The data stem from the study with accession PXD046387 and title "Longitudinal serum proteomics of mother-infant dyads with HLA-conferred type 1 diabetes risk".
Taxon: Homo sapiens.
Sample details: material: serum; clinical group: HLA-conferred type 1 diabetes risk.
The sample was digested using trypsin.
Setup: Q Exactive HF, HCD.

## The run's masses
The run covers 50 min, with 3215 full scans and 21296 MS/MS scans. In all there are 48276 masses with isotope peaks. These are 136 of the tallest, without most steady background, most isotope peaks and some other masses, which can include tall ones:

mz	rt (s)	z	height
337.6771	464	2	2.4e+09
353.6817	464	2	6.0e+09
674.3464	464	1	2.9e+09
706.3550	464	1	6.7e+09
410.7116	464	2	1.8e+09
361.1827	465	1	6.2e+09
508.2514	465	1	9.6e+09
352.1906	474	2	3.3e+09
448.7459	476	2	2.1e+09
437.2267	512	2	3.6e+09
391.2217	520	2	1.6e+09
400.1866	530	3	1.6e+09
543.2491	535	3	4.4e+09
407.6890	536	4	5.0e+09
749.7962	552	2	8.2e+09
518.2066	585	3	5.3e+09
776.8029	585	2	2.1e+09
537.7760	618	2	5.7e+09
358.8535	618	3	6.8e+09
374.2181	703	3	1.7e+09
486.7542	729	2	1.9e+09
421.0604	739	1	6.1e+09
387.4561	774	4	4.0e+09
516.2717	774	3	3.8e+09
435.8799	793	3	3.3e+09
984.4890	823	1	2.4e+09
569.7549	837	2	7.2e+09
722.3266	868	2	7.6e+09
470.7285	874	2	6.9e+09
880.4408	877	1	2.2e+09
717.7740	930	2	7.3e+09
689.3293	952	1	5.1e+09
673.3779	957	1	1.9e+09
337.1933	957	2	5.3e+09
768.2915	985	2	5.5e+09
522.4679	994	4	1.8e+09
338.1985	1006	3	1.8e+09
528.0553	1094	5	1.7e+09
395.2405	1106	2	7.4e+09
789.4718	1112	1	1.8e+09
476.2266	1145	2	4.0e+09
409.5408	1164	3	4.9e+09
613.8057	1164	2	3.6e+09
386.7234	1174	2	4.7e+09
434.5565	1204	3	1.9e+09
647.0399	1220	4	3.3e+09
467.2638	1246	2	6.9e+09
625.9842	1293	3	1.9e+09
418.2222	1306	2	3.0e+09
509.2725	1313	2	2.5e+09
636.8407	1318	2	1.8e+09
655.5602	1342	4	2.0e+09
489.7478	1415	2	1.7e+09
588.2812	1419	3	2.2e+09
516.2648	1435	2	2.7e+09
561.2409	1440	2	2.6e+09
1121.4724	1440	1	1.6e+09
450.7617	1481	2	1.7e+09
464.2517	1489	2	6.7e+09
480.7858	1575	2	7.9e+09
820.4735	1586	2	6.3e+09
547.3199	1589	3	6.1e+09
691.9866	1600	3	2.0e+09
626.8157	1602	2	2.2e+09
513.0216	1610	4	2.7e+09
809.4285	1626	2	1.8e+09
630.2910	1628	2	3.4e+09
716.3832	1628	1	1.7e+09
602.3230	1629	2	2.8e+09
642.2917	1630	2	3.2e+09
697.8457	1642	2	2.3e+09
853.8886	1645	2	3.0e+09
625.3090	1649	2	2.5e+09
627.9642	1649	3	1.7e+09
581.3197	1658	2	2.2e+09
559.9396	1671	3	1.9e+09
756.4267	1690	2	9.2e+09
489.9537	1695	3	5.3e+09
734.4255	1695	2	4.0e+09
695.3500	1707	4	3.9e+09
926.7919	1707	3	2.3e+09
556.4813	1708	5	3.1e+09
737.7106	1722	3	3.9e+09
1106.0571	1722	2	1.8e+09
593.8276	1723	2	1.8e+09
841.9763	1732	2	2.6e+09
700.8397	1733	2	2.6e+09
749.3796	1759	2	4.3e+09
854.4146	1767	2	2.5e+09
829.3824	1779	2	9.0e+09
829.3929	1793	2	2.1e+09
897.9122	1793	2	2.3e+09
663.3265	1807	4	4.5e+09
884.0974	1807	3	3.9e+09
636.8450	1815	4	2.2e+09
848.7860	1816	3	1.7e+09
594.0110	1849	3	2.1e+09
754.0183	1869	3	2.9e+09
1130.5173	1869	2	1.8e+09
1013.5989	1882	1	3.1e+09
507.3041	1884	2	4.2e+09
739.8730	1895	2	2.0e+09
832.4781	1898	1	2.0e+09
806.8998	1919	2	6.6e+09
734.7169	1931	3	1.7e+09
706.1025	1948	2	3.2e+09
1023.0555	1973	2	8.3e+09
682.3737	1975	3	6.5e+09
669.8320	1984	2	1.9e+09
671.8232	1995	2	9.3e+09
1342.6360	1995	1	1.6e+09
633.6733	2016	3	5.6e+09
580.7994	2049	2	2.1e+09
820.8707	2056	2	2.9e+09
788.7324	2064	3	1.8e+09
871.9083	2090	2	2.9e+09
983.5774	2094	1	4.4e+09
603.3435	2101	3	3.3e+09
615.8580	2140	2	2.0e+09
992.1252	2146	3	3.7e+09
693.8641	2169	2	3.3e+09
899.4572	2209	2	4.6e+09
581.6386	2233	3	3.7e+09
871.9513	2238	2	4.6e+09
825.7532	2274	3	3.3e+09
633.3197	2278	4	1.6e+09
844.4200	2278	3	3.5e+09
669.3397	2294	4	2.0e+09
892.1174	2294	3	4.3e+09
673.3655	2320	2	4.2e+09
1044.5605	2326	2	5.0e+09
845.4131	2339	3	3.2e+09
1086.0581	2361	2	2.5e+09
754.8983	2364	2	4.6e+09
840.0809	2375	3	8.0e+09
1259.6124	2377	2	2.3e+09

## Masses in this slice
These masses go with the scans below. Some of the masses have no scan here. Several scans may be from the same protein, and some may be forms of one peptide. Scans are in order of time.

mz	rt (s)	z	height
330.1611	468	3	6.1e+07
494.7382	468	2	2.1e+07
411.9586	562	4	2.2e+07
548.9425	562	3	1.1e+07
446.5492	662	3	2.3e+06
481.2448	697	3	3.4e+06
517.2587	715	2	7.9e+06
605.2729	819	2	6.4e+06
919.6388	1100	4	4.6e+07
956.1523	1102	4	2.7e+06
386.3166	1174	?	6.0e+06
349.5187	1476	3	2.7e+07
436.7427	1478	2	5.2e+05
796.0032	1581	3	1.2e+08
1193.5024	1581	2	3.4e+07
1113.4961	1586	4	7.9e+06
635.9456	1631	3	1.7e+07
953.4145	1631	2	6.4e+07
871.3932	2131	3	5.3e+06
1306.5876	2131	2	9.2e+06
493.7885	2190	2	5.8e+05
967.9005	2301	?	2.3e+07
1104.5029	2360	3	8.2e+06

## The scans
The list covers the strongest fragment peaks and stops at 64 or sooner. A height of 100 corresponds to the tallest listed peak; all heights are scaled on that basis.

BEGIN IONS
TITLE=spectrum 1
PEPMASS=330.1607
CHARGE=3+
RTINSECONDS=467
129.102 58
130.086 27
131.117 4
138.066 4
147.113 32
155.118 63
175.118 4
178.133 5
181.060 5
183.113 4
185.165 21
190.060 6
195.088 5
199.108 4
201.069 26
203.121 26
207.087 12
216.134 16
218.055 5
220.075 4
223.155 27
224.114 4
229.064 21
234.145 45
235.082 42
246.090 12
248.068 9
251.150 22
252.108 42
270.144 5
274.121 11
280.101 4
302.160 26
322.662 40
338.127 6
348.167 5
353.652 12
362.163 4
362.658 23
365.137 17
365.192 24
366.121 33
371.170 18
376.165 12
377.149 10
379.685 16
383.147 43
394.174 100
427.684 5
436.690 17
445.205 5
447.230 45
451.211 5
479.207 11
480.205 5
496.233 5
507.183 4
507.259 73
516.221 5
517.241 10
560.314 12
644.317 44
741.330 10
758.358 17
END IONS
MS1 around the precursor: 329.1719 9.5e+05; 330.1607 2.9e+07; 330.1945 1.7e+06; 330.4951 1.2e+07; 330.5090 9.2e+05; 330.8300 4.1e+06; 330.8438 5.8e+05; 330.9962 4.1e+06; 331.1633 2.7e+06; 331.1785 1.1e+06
Proposed sequence: VMNHIC(cam)SK (almost certain, 99%)
Peak annotations:
| m/z | ion |
|---|---|
| 147.113 | y1 |
| 234.145 | y2 |
| 394.174 | y3 |
| 507.259 | y4 |
| 644.317 | y5 |
| 322.662 | y5++ |
| 758.358 | y6 |
| 379.685 | y6++ |
| 445.205 | y7++ |
| 129.102 | y1-H2O |
| 130.086 | y1-NH3 |
| 216.134 | y2-H2O |
| 376.165 | y3-H2O |
| 377.149 | y3-NH3 |
| 741.330 | y6-NH3 |
| 371.170 | y6-NH3++ |
| 436.690 | y7-NH3++ |
| 203.121 | a2 |
| 220.075 | C(cam)S-CO internal |
| 223.155 | HI-CO internal |
| 224.114 | NH-CO internal |
| 246.090 | MN internal |
| 248.068 | C(cam)S internal |
| 251.150 | HI internal |
| 252.108 | NH internal |
| 274.121 | IC(cam) internal |
| 365.192 | NHI internal |
| 383.147 | MNH internal |
| 496.233 | MNHI internal |

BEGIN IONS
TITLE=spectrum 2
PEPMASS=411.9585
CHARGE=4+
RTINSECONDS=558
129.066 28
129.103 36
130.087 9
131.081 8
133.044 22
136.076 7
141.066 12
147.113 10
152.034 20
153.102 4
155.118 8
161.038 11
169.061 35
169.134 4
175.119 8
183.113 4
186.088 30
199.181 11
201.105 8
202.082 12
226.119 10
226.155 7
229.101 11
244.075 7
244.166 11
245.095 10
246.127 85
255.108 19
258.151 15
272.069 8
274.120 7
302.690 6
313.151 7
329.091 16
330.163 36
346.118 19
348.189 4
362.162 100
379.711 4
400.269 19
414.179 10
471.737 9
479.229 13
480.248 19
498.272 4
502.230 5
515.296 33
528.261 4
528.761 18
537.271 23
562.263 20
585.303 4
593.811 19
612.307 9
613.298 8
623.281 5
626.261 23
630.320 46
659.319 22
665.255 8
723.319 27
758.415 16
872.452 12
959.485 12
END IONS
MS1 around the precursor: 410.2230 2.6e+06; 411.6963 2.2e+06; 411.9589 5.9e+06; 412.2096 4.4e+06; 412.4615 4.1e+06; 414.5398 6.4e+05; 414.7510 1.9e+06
Proposed sequence: GQC(cam)IINSNKDDRPK (almost certain, 99%)
Peak annotations:
| m/z | ion |
|---|---|
| 147.113 | y1 |
| 244.166 | y2 |
| 400.269 | y3 |
| 515.296 | y4 |
| 258.151 | y4++ |
| 630.320 | y5 |
| 758.415 | y6 |
| 379.711 | y6++ |
| 872.452 | y7 |
| 959.485 | y8 |
| 480.248 | y8++ |
| 537.271 | y9++ |
| 593.811 | y10++ |
| 186.088 | b2 |
| 346.118 | b3 |
| 623.281 | b11++ |
| 129.103 | y1-H2O |
| 130.087 | y1-NH3 |
| 226.155 | y2-H2O |
| 498.272 | y4-NH3 |
| 612.307 | y5-H2O |
| 613.298 | y5-NH3 |
| 471.737 | y8-NH3++ |
| 528.261 | y9-H2O++ |
| 528.761 | y9-NH3++ |
| 585.303 | y10-NH3++ |
| 169.061 | b2-NH3 |
| 329.091 | b3-NH3 |
| 133.044 | imm(C(cam)) |

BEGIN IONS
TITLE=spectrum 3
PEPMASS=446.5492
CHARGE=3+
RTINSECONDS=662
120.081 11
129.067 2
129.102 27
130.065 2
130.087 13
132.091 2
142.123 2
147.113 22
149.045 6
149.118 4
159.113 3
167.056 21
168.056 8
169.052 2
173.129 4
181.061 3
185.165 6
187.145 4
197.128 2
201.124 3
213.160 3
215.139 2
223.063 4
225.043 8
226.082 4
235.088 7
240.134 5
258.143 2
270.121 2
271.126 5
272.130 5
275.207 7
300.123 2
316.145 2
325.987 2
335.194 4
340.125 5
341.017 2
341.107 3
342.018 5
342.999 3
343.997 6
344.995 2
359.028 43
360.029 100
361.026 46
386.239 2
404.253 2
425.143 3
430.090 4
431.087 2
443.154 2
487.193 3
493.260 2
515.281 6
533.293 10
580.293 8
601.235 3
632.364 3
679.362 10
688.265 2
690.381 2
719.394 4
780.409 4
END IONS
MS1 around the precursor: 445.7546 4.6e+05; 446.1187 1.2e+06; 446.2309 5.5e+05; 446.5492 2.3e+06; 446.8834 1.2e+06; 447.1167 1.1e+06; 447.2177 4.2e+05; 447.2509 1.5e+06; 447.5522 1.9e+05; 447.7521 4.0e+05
Proposed sequence: QNDFNSVEEKK (almost certain, 99%)
Peak annotations:
| m/z | ion |
|---|---|
| 147.113 | y1 |
| 275.207 | y2 |
| 404.253 | y3 |
| 533.293 | y4 |
| 632.364 | y5 |
| 719.394 | y6 |
| 129.102 | y1-H2O |
| 130.087 | y1-NH3 |
| 386.239 | y3-H2O |
| 515.281 | y4-H2O |
| 258.143 | y4-H2O++ |
| 226.082 | b2-NH3 |
| 340.125 | b3-H2O |
| 341.107 | b3-NH3 |
| 487.193 | b4-H2O |
| 601.235 | b5-H2O |
| 688.265 | b6-H2O |
| 120.081 | imm(F) |

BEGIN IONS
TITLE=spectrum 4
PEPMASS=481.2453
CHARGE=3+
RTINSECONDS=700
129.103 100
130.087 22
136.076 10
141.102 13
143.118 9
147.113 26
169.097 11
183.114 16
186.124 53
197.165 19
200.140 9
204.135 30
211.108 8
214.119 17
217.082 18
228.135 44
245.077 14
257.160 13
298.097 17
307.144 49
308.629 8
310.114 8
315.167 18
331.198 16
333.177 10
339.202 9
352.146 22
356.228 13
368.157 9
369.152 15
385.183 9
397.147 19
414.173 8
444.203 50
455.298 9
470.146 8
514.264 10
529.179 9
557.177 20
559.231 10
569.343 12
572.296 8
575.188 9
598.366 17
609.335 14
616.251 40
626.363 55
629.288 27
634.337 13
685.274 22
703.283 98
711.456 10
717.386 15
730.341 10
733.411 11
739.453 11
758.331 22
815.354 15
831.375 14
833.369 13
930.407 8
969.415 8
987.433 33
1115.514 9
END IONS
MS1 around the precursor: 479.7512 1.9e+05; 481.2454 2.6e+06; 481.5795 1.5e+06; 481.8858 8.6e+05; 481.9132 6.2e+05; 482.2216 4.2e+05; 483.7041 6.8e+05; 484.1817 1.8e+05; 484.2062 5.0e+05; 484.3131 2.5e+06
Proposed sequence: KINVGGGLSGDHC(cam)K (almost certain, 99%)
Peak annotations:
| m/z | ion |
|---|---|
| 147.113 | y1 |
| 307.144 | y2 |
| 444.203 | y3 |
| 559.231 | y4 |
| 616.251 | y5 |
| 308.629 | y5++ |
| 703.283 | y6 |
| 352.146 | y6++ |
| 930.407 | y9 |
| 987.433 | y10 |
| 356.228 | b3 |
| 455.298 | b4 |
| 569.343 | b6 |
| 626.363 | b7 |
| 739.453 | b8 |
| 129.103 | y1-H2O |
| 130.087 | y1-NH3 |
| 685.274 | y6-H2O |
| 969.415 | y10-H2O |
| 339.202 | b3-NH3 |
| 609.335 | b7-NH3 |
| 598.366 | a7 |
| 711.456 | a8 |
| 186.124 | NV-CO internal |
| 200.140 | IN-CO internal |
| 214.119 | NV internal |
| 228.135 | IN internal |
| 298.097 | HC(cam) internal |
| 310.114 | GDH internal |
| 315.167 | GGLS internal |
| 397.147 | SGDH internal |
| 470.146 | GDHC(cam) internal |

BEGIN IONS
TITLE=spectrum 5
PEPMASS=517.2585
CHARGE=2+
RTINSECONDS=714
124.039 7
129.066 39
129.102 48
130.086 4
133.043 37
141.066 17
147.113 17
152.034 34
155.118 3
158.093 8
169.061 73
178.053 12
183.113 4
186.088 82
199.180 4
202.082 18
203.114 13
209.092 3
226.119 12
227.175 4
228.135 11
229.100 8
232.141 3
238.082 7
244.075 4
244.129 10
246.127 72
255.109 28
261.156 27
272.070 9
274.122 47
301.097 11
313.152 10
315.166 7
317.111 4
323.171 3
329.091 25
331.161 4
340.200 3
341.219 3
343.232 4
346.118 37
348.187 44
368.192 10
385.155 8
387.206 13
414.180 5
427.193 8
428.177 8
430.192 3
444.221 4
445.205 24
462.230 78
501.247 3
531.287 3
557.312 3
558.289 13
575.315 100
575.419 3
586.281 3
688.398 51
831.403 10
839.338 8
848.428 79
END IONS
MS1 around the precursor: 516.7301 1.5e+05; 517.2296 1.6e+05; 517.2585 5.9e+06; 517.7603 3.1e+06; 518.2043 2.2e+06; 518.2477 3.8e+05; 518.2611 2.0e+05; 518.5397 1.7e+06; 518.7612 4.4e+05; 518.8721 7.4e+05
Compared with scan 2, the neutral mass is about 611.30 Da lighter. Recurring here: scan 2's b2, b3 and y1. Moved by the same mass: that scan's y7 to 261.156 (y2 here), y8 to 348.187 (y3 here).
Proposed sequence: GQC(cam)IINSNK (almost certain, 99%)
Peak annotations:
| m/z | ion |
|---|---|
| 147.113 | y1 |
| 261.156 | y2 |
| 348.187 | y3 |
| 462.230 | y4 |
| 575.315 | y5 |
| 688.398 | y6 |
| 848.428 | y7 |
| 186.088 | b2 |
| 346.118 | b3 |
| 129.102 | y1-H2O |
| 130.086 | y1-NH3 |
| 244.129 | y2-NH3 |
| 331.161 | y3-NH3 |
| 444.221 | y4-H2O |
| 445.205 | y4-NH3 |
| 558.289 | y5-NH3 |
| 831.403 | y7-NH3 |
| 169.061 | b2-NH3 |
| 329.091 | b3-NH3 |
| 158.093 | a2 |
| 199.180 | II-CO internal |
| 202.082 | NS internal |
| 227.175 | II internal |
| 228.135 | IN internal |
| 246.127 | C(cam)I-CO internal |
| 274.122 | C(cam)I internal |
| 315.166 | INS internal |
| 341.219 | IIN internal |
| 387.206 | C(cam)II internal |
| 501.247 | C(cam)IIN internal |
| 133.043 | imm(C(cam)) |

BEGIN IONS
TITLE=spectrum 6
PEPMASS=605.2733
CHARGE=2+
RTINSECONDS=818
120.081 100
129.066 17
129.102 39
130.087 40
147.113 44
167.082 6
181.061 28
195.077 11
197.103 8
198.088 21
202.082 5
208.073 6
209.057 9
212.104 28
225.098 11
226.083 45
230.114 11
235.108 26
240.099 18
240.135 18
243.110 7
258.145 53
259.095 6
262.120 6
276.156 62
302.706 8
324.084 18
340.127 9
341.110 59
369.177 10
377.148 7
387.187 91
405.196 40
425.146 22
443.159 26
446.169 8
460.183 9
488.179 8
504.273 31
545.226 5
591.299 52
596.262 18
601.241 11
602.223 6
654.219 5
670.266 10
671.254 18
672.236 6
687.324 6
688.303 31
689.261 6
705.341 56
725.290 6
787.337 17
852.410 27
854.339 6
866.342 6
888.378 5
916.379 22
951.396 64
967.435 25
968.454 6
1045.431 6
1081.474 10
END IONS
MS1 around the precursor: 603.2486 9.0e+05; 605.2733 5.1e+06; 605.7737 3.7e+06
Relative to scan 3, this peptide measures about 128.09 Da lighter. Shared peaks include that scan's y1. Moved by the same mass: that scan's y3 to 276.156 (y2 here), y4 to 405.196 (y3 here), y5 to 504.273 (y4 here), y6 to 591.299 (y5 here).
Proposed sequence: QNDFNSVEEK (almost certain, 99%)
Peak annotations:
| m/z | ion |
|---|---|
| 147.113 | y1 |
| 276.156 | y2 |
| 405.196 | y3 |
| 504.273 | y4 |
| 591.299 | y5 |
| 705.341 | y6 |
| 852.410 | y7 |
| 967.435 | y8 |
| 1081.474 | y9 |
| 243.110 | b2 |
| 129.102 | y1-H2O |
| 130.087 | y1-NH3 |
| 258.145 | y2-H2O |
| 387.187 | y3-H2O |
| 687.324 | y6-H2O |
| 225.098 | b2-H2O |
| 226.083 | b2-NH3 |
| 340.127 | b3-H2O |
| 341.110 | b3-NH3 |
| 488.179 | b4-NH3 |
| 601.241 | b5-H2O |
| 602.223 | b5-NH3 |
| 689.261 | b6-NH3 |
| 787.337 | b7-H2O |
| 916.379 | b8-H2O |
| 1045.431 | b9-H2O |
| 596.262 | p-H2O++ |
| 202.082 | NS internal |
| 259.095 | EE internal |
| 262.120 | FN internal |
| 377.148 | NDF internal |
| 120.081 | imm(F) |

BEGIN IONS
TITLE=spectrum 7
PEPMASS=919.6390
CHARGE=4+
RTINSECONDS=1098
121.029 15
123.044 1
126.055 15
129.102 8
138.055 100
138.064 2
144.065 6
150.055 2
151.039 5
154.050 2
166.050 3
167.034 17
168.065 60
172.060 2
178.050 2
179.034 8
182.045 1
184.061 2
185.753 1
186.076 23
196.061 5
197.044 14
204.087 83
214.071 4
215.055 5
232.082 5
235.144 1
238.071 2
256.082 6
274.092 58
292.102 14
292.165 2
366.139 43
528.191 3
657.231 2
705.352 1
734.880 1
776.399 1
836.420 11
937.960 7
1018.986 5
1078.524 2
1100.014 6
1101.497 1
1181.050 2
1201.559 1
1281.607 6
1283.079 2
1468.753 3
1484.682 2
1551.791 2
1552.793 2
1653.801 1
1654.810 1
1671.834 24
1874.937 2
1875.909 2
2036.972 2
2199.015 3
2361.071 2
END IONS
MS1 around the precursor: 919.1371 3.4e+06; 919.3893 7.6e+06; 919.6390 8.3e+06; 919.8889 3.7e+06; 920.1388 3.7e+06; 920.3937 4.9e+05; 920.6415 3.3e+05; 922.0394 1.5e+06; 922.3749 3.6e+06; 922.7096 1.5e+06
Proposed sequence: unassigned

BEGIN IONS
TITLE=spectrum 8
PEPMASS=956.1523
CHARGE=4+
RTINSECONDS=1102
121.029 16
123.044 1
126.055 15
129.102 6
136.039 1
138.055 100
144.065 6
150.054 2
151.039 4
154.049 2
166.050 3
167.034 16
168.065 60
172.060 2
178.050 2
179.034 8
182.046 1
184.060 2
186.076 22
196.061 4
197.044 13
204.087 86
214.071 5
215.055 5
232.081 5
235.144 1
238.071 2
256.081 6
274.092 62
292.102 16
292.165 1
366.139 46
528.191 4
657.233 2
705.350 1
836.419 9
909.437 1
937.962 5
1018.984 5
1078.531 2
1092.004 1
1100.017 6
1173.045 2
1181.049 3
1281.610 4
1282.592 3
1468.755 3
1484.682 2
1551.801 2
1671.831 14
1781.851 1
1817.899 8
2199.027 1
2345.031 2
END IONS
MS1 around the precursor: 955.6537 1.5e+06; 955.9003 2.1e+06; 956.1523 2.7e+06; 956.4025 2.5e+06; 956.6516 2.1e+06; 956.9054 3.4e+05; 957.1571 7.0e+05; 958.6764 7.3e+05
Proposed sequence: not identified

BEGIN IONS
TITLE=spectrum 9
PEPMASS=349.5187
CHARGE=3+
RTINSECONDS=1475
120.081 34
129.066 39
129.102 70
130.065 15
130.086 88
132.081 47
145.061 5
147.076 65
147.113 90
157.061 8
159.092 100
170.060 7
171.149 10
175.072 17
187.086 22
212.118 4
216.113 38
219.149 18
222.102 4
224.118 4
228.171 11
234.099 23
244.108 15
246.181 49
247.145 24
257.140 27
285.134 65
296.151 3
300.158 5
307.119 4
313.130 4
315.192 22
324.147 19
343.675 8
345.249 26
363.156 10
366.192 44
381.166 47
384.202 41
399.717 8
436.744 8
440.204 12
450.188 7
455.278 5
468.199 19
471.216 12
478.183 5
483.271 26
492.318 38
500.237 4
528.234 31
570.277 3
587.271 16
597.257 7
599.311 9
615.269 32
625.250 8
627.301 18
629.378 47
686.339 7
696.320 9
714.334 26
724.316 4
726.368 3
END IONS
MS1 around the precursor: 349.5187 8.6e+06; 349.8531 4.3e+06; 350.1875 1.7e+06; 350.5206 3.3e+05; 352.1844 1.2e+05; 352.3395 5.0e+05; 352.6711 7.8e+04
Proposed sequence: SSGWHFVVK (almost certain, 99%)
Peak annotations:
| m/z | ion |
|---|---|
| 147.113 | y1 |
| 246.181 | y2 |
| 345.249 | y3 |
| 492.318 | y4 |
| 629.378 | y5 |
| 315.192 | y5++ |
| 436.744 | y7++ |
| 175.072 | b2 |
| 129.102 | y1-H2O |
| 130.086 | y1-NH3 |
| 228.171 | y2-H2O |
| 399.717 | y6-NH3++ |
| 157.061 | b2-H2O |
| 147.076 | a2 |
| 145.061 | SG internal |
| 216.113 | GW-CO internal |
| 219.149 | FV-CO internal |
| 244.108 | GW internal |
| 247.145 | FV internal |
| 257.140 | HF-CO internal |
| 285.134 | HF internal |
| 296.151 | WH-CO internal |
| 324.147 | WH internal |
| 381.166 | GWH internal |
| 384.202 | HFV internal |
| 468.199 | SGWH internal |
| 471.216 | WHF internal |
| 483.271 | HFVV internal |
| 528.234 | GWHF internal |
| 120.081 | imm(F) |
| 159.092 | imm(W) |

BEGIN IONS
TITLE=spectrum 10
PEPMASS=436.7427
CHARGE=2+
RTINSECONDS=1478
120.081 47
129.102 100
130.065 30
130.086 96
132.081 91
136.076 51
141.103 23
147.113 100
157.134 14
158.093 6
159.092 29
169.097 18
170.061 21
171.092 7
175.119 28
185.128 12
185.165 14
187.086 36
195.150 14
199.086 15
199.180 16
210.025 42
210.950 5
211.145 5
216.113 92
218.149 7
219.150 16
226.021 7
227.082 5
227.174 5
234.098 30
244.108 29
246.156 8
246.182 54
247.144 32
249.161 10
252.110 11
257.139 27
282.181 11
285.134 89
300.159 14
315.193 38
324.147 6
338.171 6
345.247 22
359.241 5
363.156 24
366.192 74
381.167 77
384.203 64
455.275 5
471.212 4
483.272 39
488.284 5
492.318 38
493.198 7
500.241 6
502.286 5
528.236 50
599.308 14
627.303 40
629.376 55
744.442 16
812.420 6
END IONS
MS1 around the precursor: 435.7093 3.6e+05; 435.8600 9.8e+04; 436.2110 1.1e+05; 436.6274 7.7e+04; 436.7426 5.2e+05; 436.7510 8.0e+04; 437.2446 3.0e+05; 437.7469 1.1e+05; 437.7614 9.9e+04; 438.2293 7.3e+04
Relative to scan 9, the neutral mass is about 174.06 Da lighter. Recurring here: scan 9's y1, y2, y3, y4, y5 and y5++.
Proposed sequence: GWHFVVK (almost certain, 98%)
Peak annotations:
| m/z | ion |
|---|---|
| 147.113 | y1 |
| 246.182 | y2 |
| 345.247 | y3 |
| 492.318 | y4 |
| 629.376 | y5 |
| 315.193 | y5++ |
| 244.108 | b2 |
| 381.167 | b3 |
| 528.236 | b4 |
| 627.303 | b5 |
| 129.102 | y1-H2O |
| 130.086 | y1-NH3 |
| 363.156 | b3-H2O |
| 216.113 | a2 |
| 500.241 | a4 |
| 599.308 | a5 |
| 219.150 | FV-CO internal |
| 247.144 | FV internal |
| 257.139 | HF-CO internal |
| 285.134 | HF internal |
| 324.147 | WH internal |
| 384.203 | HFV internal |
| 471.212 | WHF internal |
| 483.272 | HFVV internal |
| 120.081 | imm(F) |
| 159.092 | imm(W) |

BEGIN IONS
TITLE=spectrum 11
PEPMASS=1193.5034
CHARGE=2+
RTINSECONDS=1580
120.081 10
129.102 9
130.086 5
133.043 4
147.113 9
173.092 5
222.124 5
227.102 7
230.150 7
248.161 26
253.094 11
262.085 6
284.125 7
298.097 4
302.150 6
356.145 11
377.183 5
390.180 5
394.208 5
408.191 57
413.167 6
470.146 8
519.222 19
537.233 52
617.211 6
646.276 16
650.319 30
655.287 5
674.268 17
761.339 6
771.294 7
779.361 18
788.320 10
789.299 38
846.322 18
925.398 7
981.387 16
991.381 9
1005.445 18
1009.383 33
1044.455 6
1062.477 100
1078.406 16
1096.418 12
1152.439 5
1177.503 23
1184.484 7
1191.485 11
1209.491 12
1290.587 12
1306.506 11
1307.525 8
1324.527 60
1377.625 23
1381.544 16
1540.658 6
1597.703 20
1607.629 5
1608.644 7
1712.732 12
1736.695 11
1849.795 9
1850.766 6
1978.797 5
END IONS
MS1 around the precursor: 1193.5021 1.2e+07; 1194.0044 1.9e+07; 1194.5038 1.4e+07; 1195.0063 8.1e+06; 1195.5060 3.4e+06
Proposed sequence: ATFGC(cam)HDGYSLDGPEEIEC(cam)TK (almost certain, 99%)
Peak annotations:
| m/z | ion |
|---|---|
| 147.113 | y1 |
| 248.161 | y2 |
| 408.191 | y3 |
| 537.233 | y4 |
| 650.319 | y5 |
| 779.361 | y6 |
| 1005.445 | y8 |
| 1062.477 | y9 |
| 1177.503 | y10 |
| 1290.587 | y11 |
| 1377.625 | y12 |
| 1597.703 | y14 |
| 1712.732 | y15 |
| 173.092 | b2 |
| 377.183 | b4 |
| 674.268 | b6 |
| 789.299 | b7 |
| 846.322 | b8 |
| 1009.383 | b9 |
| 1096.418 | b10 |
| 1209.491 | b11 |
| 1324.527 | b12 |
| 1381.544 | b13 |
| 1607.629 | b15 |
| 1736.695 | b16 |
| 925.398 | b17++ |
| 1978.797 | b18 |
| 129.102 | y1-H2O |
| 130.086 | y1-NH3 |
| 230.150 | y2-H2O |
| 390.180 | y3-H2O |
| 519.222 | y4-H2O |
| 1044.455 | y9-H2O |
| 302.150 | b3-H2O |
| 771.294 | b7-H2O |
| 991.381 | b9-H2O |
| 1078.406 | b10-H2O |
| 1191.485 | b11-H2O |
| 1306.506 | b12-H2O |
| 646.276 | a6 |
| 981.387 | a9 |
| 1184.484 | p-H2O++ |
| 227.102 | PE internal |
| 253.094 | HD internal |
| 262.085 | C(cam)T internal |
| 284.125 | GPE internal |
| 298.097 | C(cam)H internal |
| 356.145 | PEE internal |
| 413.167 | GPEE internal |
| 470.146 | GC(cam)HD internal |
| 120.081 | imm(F) |
| 133.043 | imm(C(cam)) |
| 1608.644 | b15 iso1 |

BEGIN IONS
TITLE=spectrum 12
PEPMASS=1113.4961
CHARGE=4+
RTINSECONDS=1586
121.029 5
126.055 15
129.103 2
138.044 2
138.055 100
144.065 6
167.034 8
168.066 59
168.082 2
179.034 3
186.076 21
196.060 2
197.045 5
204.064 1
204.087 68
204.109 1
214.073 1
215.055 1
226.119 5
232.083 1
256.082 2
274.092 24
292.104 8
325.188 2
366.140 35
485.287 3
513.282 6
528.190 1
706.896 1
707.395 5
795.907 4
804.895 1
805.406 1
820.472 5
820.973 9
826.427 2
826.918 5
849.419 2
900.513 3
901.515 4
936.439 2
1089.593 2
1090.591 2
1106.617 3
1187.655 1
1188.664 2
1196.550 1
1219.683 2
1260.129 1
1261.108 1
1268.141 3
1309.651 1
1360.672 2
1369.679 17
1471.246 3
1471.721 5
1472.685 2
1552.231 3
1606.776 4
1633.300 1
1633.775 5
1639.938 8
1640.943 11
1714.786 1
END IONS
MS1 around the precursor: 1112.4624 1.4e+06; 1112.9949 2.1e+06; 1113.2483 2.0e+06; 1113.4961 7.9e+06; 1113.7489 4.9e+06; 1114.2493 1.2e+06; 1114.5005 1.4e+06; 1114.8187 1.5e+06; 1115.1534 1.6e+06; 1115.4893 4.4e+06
Proposed sequence: VYIHPFHLVIHN(HexNAc4Hex5NeuAc1)ESTC(cam)EQLAK with an M+2 precursor (highly likely, 90%)
Peak annotations:
| m/z | ion |
|---|---|
| 849.419 | y7 |
| 936.439 | y8 |
| 513.282 | b4 |
| 1106.617 | b9 |
| 1219.683 | b10 |
| 129.103 | y1-H2O |
| 485.287 | a4 |
| 138.055 | oxonium HexNAc fragment |
| 144.065 | oxonium HexNAc fragment |
| 168.066 | oxonium HexNAc-2H2O |
| 186.076 | oxonium HexNAc-H2O |
| 204.087 | oxonium HexNAc |
| 274.092 | oxonium NeuAc-H2O |
| 292.104 | oxonium NeuAc |
| 366.140 | oxonium HexHexNAc |
| 528.190 | oxonium Hex2HexNAc |
| 1268.141 | Y0++ |
| 1369.679 | Y1++ |
| 1471.246 | Y2++ |
| 1552.231 | Y3++ |
| 1633.300 | Y4++ |

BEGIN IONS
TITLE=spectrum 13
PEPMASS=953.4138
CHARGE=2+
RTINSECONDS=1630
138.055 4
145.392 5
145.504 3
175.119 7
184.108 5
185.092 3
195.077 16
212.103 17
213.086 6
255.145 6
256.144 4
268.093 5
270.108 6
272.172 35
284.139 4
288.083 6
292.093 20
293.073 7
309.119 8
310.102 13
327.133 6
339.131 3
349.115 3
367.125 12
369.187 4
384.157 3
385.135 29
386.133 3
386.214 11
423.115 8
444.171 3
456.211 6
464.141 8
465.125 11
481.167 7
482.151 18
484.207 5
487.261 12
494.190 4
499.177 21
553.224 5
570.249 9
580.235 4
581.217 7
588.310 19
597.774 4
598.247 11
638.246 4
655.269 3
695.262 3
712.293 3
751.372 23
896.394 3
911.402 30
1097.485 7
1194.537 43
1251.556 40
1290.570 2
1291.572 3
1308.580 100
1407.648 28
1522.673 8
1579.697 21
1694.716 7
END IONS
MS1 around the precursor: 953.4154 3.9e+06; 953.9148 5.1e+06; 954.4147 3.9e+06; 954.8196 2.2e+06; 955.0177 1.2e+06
Proposed sequence: NPDGDVGGPWC(cam)YTTNPR (almost certain, 99%)
Peak annotations:
| m/z | ion |
|---|---|
| 175.119 | y1 |
| 272.172 | y2 |
| 386.214 | y3 |
| 487.261 | y4 |
| 588.310 | y5 |
| 751.372 | y6 |
| 911.402 | y7 |
| 1097.485 | y8 |
| 1194.537 | y9 |
| 597.774 | y9++ |
| 1251.556 | y10 |
| 1308.580 | y11 |
| 1407.648 | y12 |
| 1522.673 | y13 |
| 1579.697 | y14 |
| 1694.716 | y15 |
| 896.394 | y16++ |
| 212.103 | b2 |
| 327.133 | b3 |
| 384.157 | b4 |
| 499.177 | b5 |
| 598.247 | b6 |
| 655.269 | b7 |
| 712.293 | b8 |
| 255.145 | y2-NH3 |
| 369.187 | y3-NH3 |
| 1290.570 | y11-H2O |
| 195.077 | b2-NH3 |
| 309.119 | b3-H2O |
| 310.102 | b3-NH3 |
| 367.125 | b4-NH3 |
| 481.167 | b5-H2O |
| 482.151 | b5-NH3 |
| 580.235 | b6-H2O |
| 581.217 | b6-NH3 |
| 638.246 | b7-NH3 |
| 695.262 | b8-NH3 |
| 184.108 | a2 |
| 570.249 | a6 |
| 185.092 | PD-CO internal |
| 213.086 | PD internal |
| 256.144 | PW-CO internal |
| 270.108 | PDG internal |
| 284.139 | PW internal |
| 288.083 | DGD internal |
| 385.135 | PDGD internal |
| 444.171 | PWC(cam) internal |
| 484.207 | PDGDV internal |
| 1291.572 | y11-H2O iso1 |

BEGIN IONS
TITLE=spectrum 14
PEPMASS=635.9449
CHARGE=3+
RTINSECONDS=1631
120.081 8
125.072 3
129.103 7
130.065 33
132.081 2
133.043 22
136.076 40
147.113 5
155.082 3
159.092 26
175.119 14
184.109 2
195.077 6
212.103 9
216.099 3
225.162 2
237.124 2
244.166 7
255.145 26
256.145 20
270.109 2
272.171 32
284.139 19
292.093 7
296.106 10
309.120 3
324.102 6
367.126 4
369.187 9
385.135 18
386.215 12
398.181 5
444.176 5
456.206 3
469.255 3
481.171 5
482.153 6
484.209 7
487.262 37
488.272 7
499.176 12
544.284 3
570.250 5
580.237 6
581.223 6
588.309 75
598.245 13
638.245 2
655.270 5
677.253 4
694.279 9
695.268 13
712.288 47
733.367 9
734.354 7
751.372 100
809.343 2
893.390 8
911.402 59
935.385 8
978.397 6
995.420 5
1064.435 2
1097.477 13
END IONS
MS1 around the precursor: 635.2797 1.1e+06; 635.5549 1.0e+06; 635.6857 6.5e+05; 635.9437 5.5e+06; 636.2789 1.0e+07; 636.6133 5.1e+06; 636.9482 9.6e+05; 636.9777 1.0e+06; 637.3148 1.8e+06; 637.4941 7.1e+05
Same neutral mass as scan 13, in a different charge state and at about the same time. The peaks in common include that scan's y1, y2, y3, y4, y5, y6, y7 and y8.
Proposed sequence: NPDGDVGGPWC(cam)YTTNPR (almost certain, 99%)
Peak annotations:
| m/z | ion |
|---|---|
| 175.119 | y1 |
| 272.171 | y2 |
| 386.215 | y3 |
| 487.262 | y4 |
| 588.309 | y5 |
| 751.372 | y6 |
| 911.402 | y7 |
| 456.206 | y7++ |
| 1097.477 | y8 |
| 212.103 | b2 |
| 499.176 | b5 |
| 598.245 | b6 |
| 655.270 | b7 |
| 712.288 | b8 |
| 809.343 | b9 |
| 995.420 | b10 |
| 255.145 | y2-NH3 |
| 369.187 | y3-NH3 |
| 469.255 | y4-H2O |
| 733.367 | y6-H2O |
| 893.390 | y7-H2O |
| 195.077 | b2-NH3 |
| 309.120 | b3-H2O |
| 367.126 | b4-NH3 |
| 481.171 | b5-H2O |
| 482.153 | b5-NH3 |
| 580.237 | b6-H2O |
| 581.223 | b6-NH3 |
| 638.245 | b7-NH3 |
| 694.279 | b8-H2O |
| 695.268 | b8-NH3 |
| 978.397 | b10-NH3 |
| 184.109 | a2 |
| 570.250 | a6 |
| 155.082 | GP internal |
| 216.099 | TN internal |
| 256.145 | PW-CO internal |
| 270.109 | PDG internal |
| 284.139 | PW internal |
| 296.106 | C(cam)Y-CO internal |
| 324.102 | C(cam)Y internal |
| 385.135 | PDGD internal |
| 398.181 | GGPW internal |
| 133.043 | imm(C(cam)) |
| 136.076 | imm(Y) |
| 159.092 | imm(W) |

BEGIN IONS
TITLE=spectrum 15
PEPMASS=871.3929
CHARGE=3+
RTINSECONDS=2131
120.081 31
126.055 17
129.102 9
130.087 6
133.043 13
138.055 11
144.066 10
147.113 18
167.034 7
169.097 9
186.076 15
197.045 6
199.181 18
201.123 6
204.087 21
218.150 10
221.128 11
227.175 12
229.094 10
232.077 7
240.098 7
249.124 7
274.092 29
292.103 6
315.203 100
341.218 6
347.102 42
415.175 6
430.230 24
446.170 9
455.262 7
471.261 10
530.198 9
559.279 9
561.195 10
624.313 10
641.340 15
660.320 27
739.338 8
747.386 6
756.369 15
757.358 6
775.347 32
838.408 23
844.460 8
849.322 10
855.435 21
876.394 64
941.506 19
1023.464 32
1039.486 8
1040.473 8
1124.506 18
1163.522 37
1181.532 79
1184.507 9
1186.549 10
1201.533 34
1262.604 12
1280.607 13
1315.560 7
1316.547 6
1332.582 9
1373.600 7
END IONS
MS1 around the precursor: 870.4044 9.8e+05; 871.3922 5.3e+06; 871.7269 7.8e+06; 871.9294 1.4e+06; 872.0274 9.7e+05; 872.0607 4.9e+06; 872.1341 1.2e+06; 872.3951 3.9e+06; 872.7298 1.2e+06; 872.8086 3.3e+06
Proposed sequence: LLNNWDVC(cam)ADMVGTFTDTEDPAK (almost certain, 99%)
Peak annotations:
| m/z | ion |
|---|---|
| 147.113 | y1 |
| 218.150 | y2 |
| 315.203 | y3 |
| 430.230 | y4 |
| 660.320 | y6 |
| 775.347 | y7 |
| 876.394 | y8 |
| 1023.464 | y9 |
| 1124.506 | y10 |
| 1181.532 | y11 |
| 1280.607 | y12 |
| 227.175 | b2 |
| 341.218 | b3 |
| 455.262 | b4 |
| 641.340 | b5 |
| 756.369 | b6 |
| 855.435 | b7 |
| 1201.533 | b10 |
| 1332.582 | b11 |
| 129.102 | y1-H2O |
| 130.087 | y1-NH3 |
| 201.123 | y2-NH3 |
| 1163.522 | y11-H2O |
| 624.313 | b5-NH3 |
| 739.338 | b6-NH3 |
| 838.408 | b7-NH3 |
| 1184.507 | b10-NH3 |
| 199.181 | a2 |
| 169.097 | PA internal |
| 221.128 | TF-CO internal |
| 229.094 | NN internal |
| 232.077 | C(cam)A internal |
| 249.124 | TF internal |
| 347.102 | C(cam)AD internal |
| 415.175 | NNW internal |
| 446.170 | DVC(cam)A internal |
| 530.198 | NNWD internal |
| 120.081 | imm(F) |
| 133.043 | imm(C(cam)) |

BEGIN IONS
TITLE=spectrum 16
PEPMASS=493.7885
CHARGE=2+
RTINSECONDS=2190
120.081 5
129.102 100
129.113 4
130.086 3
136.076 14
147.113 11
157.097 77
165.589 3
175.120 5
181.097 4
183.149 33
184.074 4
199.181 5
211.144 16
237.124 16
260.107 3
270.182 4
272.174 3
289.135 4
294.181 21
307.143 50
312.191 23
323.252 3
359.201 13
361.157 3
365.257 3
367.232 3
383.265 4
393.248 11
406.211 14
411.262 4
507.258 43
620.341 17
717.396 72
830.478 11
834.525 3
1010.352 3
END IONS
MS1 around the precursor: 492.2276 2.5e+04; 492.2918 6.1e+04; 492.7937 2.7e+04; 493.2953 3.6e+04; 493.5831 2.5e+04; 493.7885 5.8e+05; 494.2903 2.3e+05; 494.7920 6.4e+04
Proposed sequence: (carb)-ILPLTVC(cam)K (highly likely, 90%)
Peak annotations:
| m/z | ion |
|---|---|
| 147.113 | y1 |
| 307.143 | y2 |
| 406.211 | y3 |
| 507.258 | y4 |
| 620.341 | y5 |
| 717.396 | y6 |
| 359.201 | y6++ |
| 830.478 | y7 |
| 157.097 | b1 |
| 270.182 | b2 |
| 367.232 | b3 |
| 130.086 | y1-NH3 |
| 289.135 | y2-H2O |
| 129.102 | a1 |
| 183.149 | LP-CO internal |
| 211.144 | LP internal |
| 260.107 | VC(cam) internal |
| 294.181 | PLT-H2O internal |
| 312.191 | PLT internal |
| 411.262 | PLTV internal |

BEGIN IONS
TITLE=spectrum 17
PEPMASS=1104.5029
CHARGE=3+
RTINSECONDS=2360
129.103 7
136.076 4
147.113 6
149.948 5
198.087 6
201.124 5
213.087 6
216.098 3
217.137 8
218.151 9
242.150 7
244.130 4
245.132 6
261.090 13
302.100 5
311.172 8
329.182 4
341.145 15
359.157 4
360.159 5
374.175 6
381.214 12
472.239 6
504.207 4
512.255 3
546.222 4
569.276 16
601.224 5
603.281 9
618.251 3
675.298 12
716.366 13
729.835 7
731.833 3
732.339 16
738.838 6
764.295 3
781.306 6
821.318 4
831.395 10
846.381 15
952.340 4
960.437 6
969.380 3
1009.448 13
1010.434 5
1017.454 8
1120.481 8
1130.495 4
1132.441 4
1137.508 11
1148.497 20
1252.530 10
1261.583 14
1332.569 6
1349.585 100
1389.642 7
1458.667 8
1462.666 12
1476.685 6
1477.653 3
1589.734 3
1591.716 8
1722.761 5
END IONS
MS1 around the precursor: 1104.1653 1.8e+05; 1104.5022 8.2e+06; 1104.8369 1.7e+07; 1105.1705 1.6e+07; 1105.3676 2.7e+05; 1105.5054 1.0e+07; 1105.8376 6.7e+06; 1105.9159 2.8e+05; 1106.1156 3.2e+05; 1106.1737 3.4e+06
Proposed sequence: KDDIMLDEGMLQSLMELPDQYNYGMYAK (almost certain, 99%)
Peak annotations:
| m/z | ion |
|---|---|
| 147.113 | y1 |
| 218.151 | y2 |
| 381.214 | y3 |
| 512.255 | y4 |
| 569.276 | y5 |
| 732.339 | y6 |
| 846.381 | y7 |
| 1009.448 | y8 |
| 1137.508 | y9 |
| 1252.530 | y10 |
| 1349.585 | y11 |
| 675.298 | y11++ |
| 1462.666 | y12 |
| 731.833 | y12++ |
| 1591.716 | y13 |
| 1722.761 | y14 |
| 244.130 | b2 |
| 359.157 | b3 |
| 472.239 | b4 |
| 603.281 | b5 |
| 716.366 | b6 |
| 831.395 | b7 |
| 960.437 | b8 |
| 1017.454 | b9 |
| 1148.497 | b10 |
| 1261.583 | b11 |
| 1389.642 | b12 |
| 1476.685 | b13 |
| 738.838 | b13++ |
| 129.103 | y1-H2O |
| 201.124 | y2-NH3 |
| 1120.481 | y9-NH3 |
| 618.251 | y10-NH3++ |
| 1332.569 | y11-NH3 |
| 341.145 | b3-H2O |
| 1130.495 | b10-H2O |
| 1458.667 | b13-H2O |
| 729.835 | b13-H2O++ |
| 198.087 | QS-H2O internal |
| 213.087 | PD internal |
| 216.098 | QS internal |
| 217.137 | IM-CO internal |
| 242.150 | LQ internal |
| 245.132 | IM internal |
| 261.090 | ME internal |
| 302.100 | DEG internal |
| 311.172 | LQS-H2O internal |
| 329.182 | LQS internal |
| 360.159 | DIM internal |
| 374.175 | LME internal |
| 504.207 | PDQY internal |
| 136.076 | imm(Y) |

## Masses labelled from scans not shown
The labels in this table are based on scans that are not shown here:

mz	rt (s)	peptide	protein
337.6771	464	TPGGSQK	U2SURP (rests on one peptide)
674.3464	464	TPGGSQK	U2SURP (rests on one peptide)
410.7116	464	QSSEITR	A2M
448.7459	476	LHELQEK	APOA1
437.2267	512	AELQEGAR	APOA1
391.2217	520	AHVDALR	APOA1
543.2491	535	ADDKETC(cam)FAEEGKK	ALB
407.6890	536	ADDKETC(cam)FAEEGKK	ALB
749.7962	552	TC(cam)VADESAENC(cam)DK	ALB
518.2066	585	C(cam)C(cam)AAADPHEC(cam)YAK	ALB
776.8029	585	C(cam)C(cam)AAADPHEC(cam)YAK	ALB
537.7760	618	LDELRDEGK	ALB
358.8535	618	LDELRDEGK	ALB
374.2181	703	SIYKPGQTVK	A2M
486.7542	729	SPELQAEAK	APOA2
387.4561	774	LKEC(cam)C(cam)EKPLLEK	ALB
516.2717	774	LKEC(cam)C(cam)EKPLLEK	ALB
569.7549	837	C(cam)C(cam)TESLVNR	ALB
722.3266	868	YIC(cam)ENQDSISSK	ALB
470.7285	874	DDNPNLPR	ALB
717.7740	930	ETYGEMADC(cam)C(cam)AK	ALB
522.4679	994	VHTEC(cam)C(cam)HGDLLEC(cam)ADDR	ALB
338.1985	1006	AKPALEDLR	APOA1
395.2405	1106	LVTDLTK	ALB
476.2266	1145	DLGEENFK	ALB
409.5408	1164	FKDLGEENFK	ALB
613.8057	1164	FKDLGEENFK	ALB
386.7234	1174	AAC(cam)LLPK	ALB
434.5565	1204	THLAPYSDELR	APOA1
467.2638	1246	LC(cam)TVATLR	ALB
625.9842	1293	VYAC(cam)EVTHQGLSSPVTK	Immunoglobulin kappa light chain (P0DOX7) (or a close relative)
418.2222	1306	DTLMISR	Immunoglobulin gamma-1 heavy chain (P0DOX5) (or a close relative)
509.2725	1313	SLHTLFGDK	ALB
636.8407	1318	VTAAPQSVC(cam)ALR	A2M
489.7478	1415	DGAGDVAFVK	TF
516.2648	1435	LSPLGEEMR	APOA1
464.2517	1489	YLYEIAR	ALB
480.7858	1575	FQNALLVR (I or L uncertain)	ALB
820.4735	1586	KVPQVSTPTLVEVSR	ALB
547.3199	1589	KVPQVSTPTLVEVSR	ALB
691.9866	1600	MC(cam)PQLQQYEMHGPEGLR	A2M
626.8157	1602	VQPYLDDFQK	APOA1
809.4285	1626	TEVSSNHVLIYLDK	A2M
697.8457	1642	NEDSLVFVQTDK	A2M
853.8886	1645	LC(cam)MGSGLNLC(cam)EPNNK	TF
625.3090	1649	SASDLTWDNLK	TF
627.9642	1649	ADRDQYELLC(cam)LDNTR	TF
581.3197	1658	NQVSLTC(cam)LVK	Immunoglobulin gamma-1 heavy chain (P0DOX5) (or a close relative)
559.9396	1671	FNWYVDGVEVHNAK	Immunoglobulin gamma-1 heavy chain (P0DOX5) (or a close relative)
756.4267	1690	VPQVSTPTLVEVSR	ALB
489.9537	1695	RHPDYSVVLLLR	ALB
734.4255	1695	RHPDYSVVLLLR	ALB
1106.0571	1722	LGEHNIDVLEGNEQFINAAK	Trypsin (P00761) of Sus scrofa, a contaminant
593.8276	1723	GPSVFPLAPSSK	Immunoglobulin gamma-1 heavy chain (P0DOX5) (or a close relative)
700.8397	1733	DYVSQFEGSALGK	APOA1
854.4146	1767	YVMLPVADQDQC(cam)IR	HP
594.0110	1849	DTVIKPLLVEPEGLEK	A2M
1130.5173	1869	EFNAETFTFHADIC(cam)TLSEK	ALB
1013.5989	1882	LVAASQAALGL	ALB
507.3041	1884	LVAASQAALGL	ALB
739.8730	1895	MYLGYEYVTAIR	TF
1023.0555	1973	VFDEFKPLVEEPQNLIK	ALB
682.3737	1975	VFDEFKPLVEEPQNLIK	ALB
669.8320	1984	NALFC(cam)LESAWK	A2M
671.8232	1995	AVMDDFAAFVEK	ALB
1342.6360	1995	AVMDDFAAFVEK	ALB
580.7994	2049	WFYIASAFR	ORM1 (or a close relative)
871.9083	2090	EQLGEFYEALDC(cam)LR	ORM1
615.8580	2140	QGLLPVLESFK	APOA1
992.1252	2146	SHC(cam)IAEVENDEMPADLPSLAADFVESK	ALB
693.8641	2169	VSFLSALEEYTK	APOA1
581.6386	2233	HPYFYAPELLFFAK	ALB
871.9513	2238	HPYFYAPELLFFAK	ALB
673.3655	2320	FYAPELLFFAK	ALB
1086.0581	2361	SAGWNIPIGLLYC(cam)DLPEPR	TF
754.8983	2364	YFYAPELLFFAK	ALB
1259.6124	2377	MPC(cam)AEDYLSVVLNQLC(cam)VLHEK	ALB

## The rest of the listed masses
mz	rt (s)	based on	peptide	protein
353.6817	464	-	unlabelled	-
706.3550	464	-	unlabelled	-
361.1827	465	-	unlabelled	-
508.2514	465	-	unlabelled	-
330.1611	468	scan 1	VMNHIC(cam)SK	AFM
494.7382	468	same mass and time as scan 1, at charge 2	VMNHIC(cam)SK	AFM
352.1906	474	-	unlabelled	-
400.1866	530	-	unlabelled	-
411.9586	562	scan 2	GQC(cam)IINSNKDDRPK	AFM
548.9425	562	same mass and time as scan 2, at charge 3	GQC(cam)IINSNKDDRPK	AFM
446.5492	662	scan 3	QNDFNSVEEKK	C7
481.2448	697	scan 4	KINVGGGLSGDHC(cam)K	C8A
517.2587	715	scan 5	GQC(cam)IINSNK	AFM
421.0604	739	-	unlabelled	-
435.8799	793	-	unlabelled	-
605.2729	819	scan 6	QNDFNSVEEK	C7
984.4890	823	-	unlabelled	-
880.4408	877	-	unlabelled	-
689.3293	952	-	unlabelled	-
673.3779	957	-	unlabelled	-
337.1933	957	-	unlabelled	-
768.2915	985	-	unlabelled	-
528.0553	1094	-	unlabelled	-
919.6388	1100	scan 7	unlabelled	-
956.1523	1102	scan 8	unlabelled	-
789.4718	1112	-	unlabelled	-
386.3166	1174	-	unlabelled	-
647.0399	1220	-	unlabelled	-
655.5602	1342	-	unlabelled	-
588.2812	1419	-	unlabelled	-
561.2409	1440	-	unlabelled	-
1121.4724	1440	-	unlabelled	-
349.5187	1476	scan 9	SSGWHFVVK	C7
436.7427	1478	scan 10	GWHFVVK	C7
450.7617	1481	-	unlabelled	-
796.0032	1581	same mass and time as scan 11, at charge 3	ATFGC(cam)HDGYSLDGPEEIEC(cam)TK	APOH
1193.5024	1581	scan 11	ATFGC(cam)HDGYSLDGPEEIEC(cam)TK	APOH
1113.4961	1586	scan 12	VYIHPFHLVIHN(HexNAc4Hex5NeuAc1)ESTC(cam)EQLAK with an M+2 precursor	AGT
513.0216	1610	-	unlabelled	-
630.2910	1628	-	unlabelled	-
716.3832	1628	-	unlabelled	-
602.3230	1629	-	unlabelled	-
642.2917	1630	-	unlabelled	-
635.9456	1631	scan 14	NPDGDVGGPWC(cam)YTTNPR	PLG
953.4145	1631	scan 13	NPDGDVGGPWC(cam)YTTNPR	PLG
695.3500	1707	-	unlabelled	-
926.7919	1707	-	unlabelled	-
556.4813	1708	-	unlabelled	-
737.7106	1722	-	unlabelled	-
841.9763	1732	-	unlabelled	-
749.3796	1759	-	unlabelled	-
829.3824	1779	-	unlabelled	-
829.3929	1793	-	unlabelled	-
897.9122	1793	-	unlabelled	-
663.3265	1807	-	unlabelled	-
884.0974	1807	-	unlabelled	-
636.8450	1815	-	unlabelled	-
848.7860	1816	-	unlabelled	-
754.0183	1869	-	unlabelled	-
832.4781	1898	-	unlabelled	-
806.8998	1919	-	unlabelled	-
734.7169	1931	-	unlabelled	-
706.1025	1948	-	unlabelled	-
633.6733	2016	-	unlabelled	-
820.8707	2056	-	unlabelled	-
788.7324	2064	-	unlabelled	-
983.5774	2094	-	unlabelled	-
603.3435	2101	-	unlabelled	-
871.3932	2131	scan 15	LLNNWDVC(cam)ADMVGTFTDTEDPAK	RBP4
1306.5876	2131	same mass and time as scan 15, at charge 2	LLNNWDVC(cam)ADMVGTFTDTEDPAK	RBP4
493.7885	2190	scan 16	(carb)-ILPLTVC(cam)K	C7
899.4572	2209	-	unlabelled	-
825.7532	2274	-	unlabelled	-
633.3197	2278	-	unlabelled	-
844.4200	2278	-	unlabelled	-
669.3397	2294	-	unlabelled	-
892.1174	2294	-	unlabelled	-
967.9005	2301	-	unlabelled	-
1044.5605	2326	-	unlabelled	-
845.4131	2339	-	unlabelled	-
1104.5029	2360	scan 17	KDDIMLDEGMLQSLMELPDQYNYGMYAK	C8A
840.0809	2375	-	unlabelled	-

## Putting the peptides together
- Scans 1, 2 and 5: 3 peptides of Afamin (AFM, P43652). These scans cover residues 284-291 and 311-324 of its 599 residues.
- Scans 3, 6, 9, 10 and 16: 5 peptides of Complement component C7 (C7, P10643). These scans cover residues 326-336, 339-347 and 737-744 of its 843 residues.
- Scans 4 and 17: 2 peptides of Complement component C8 alpha chain (C8A, P07357). These scans cover residues 305-332 and 387-400 of its 584 residues.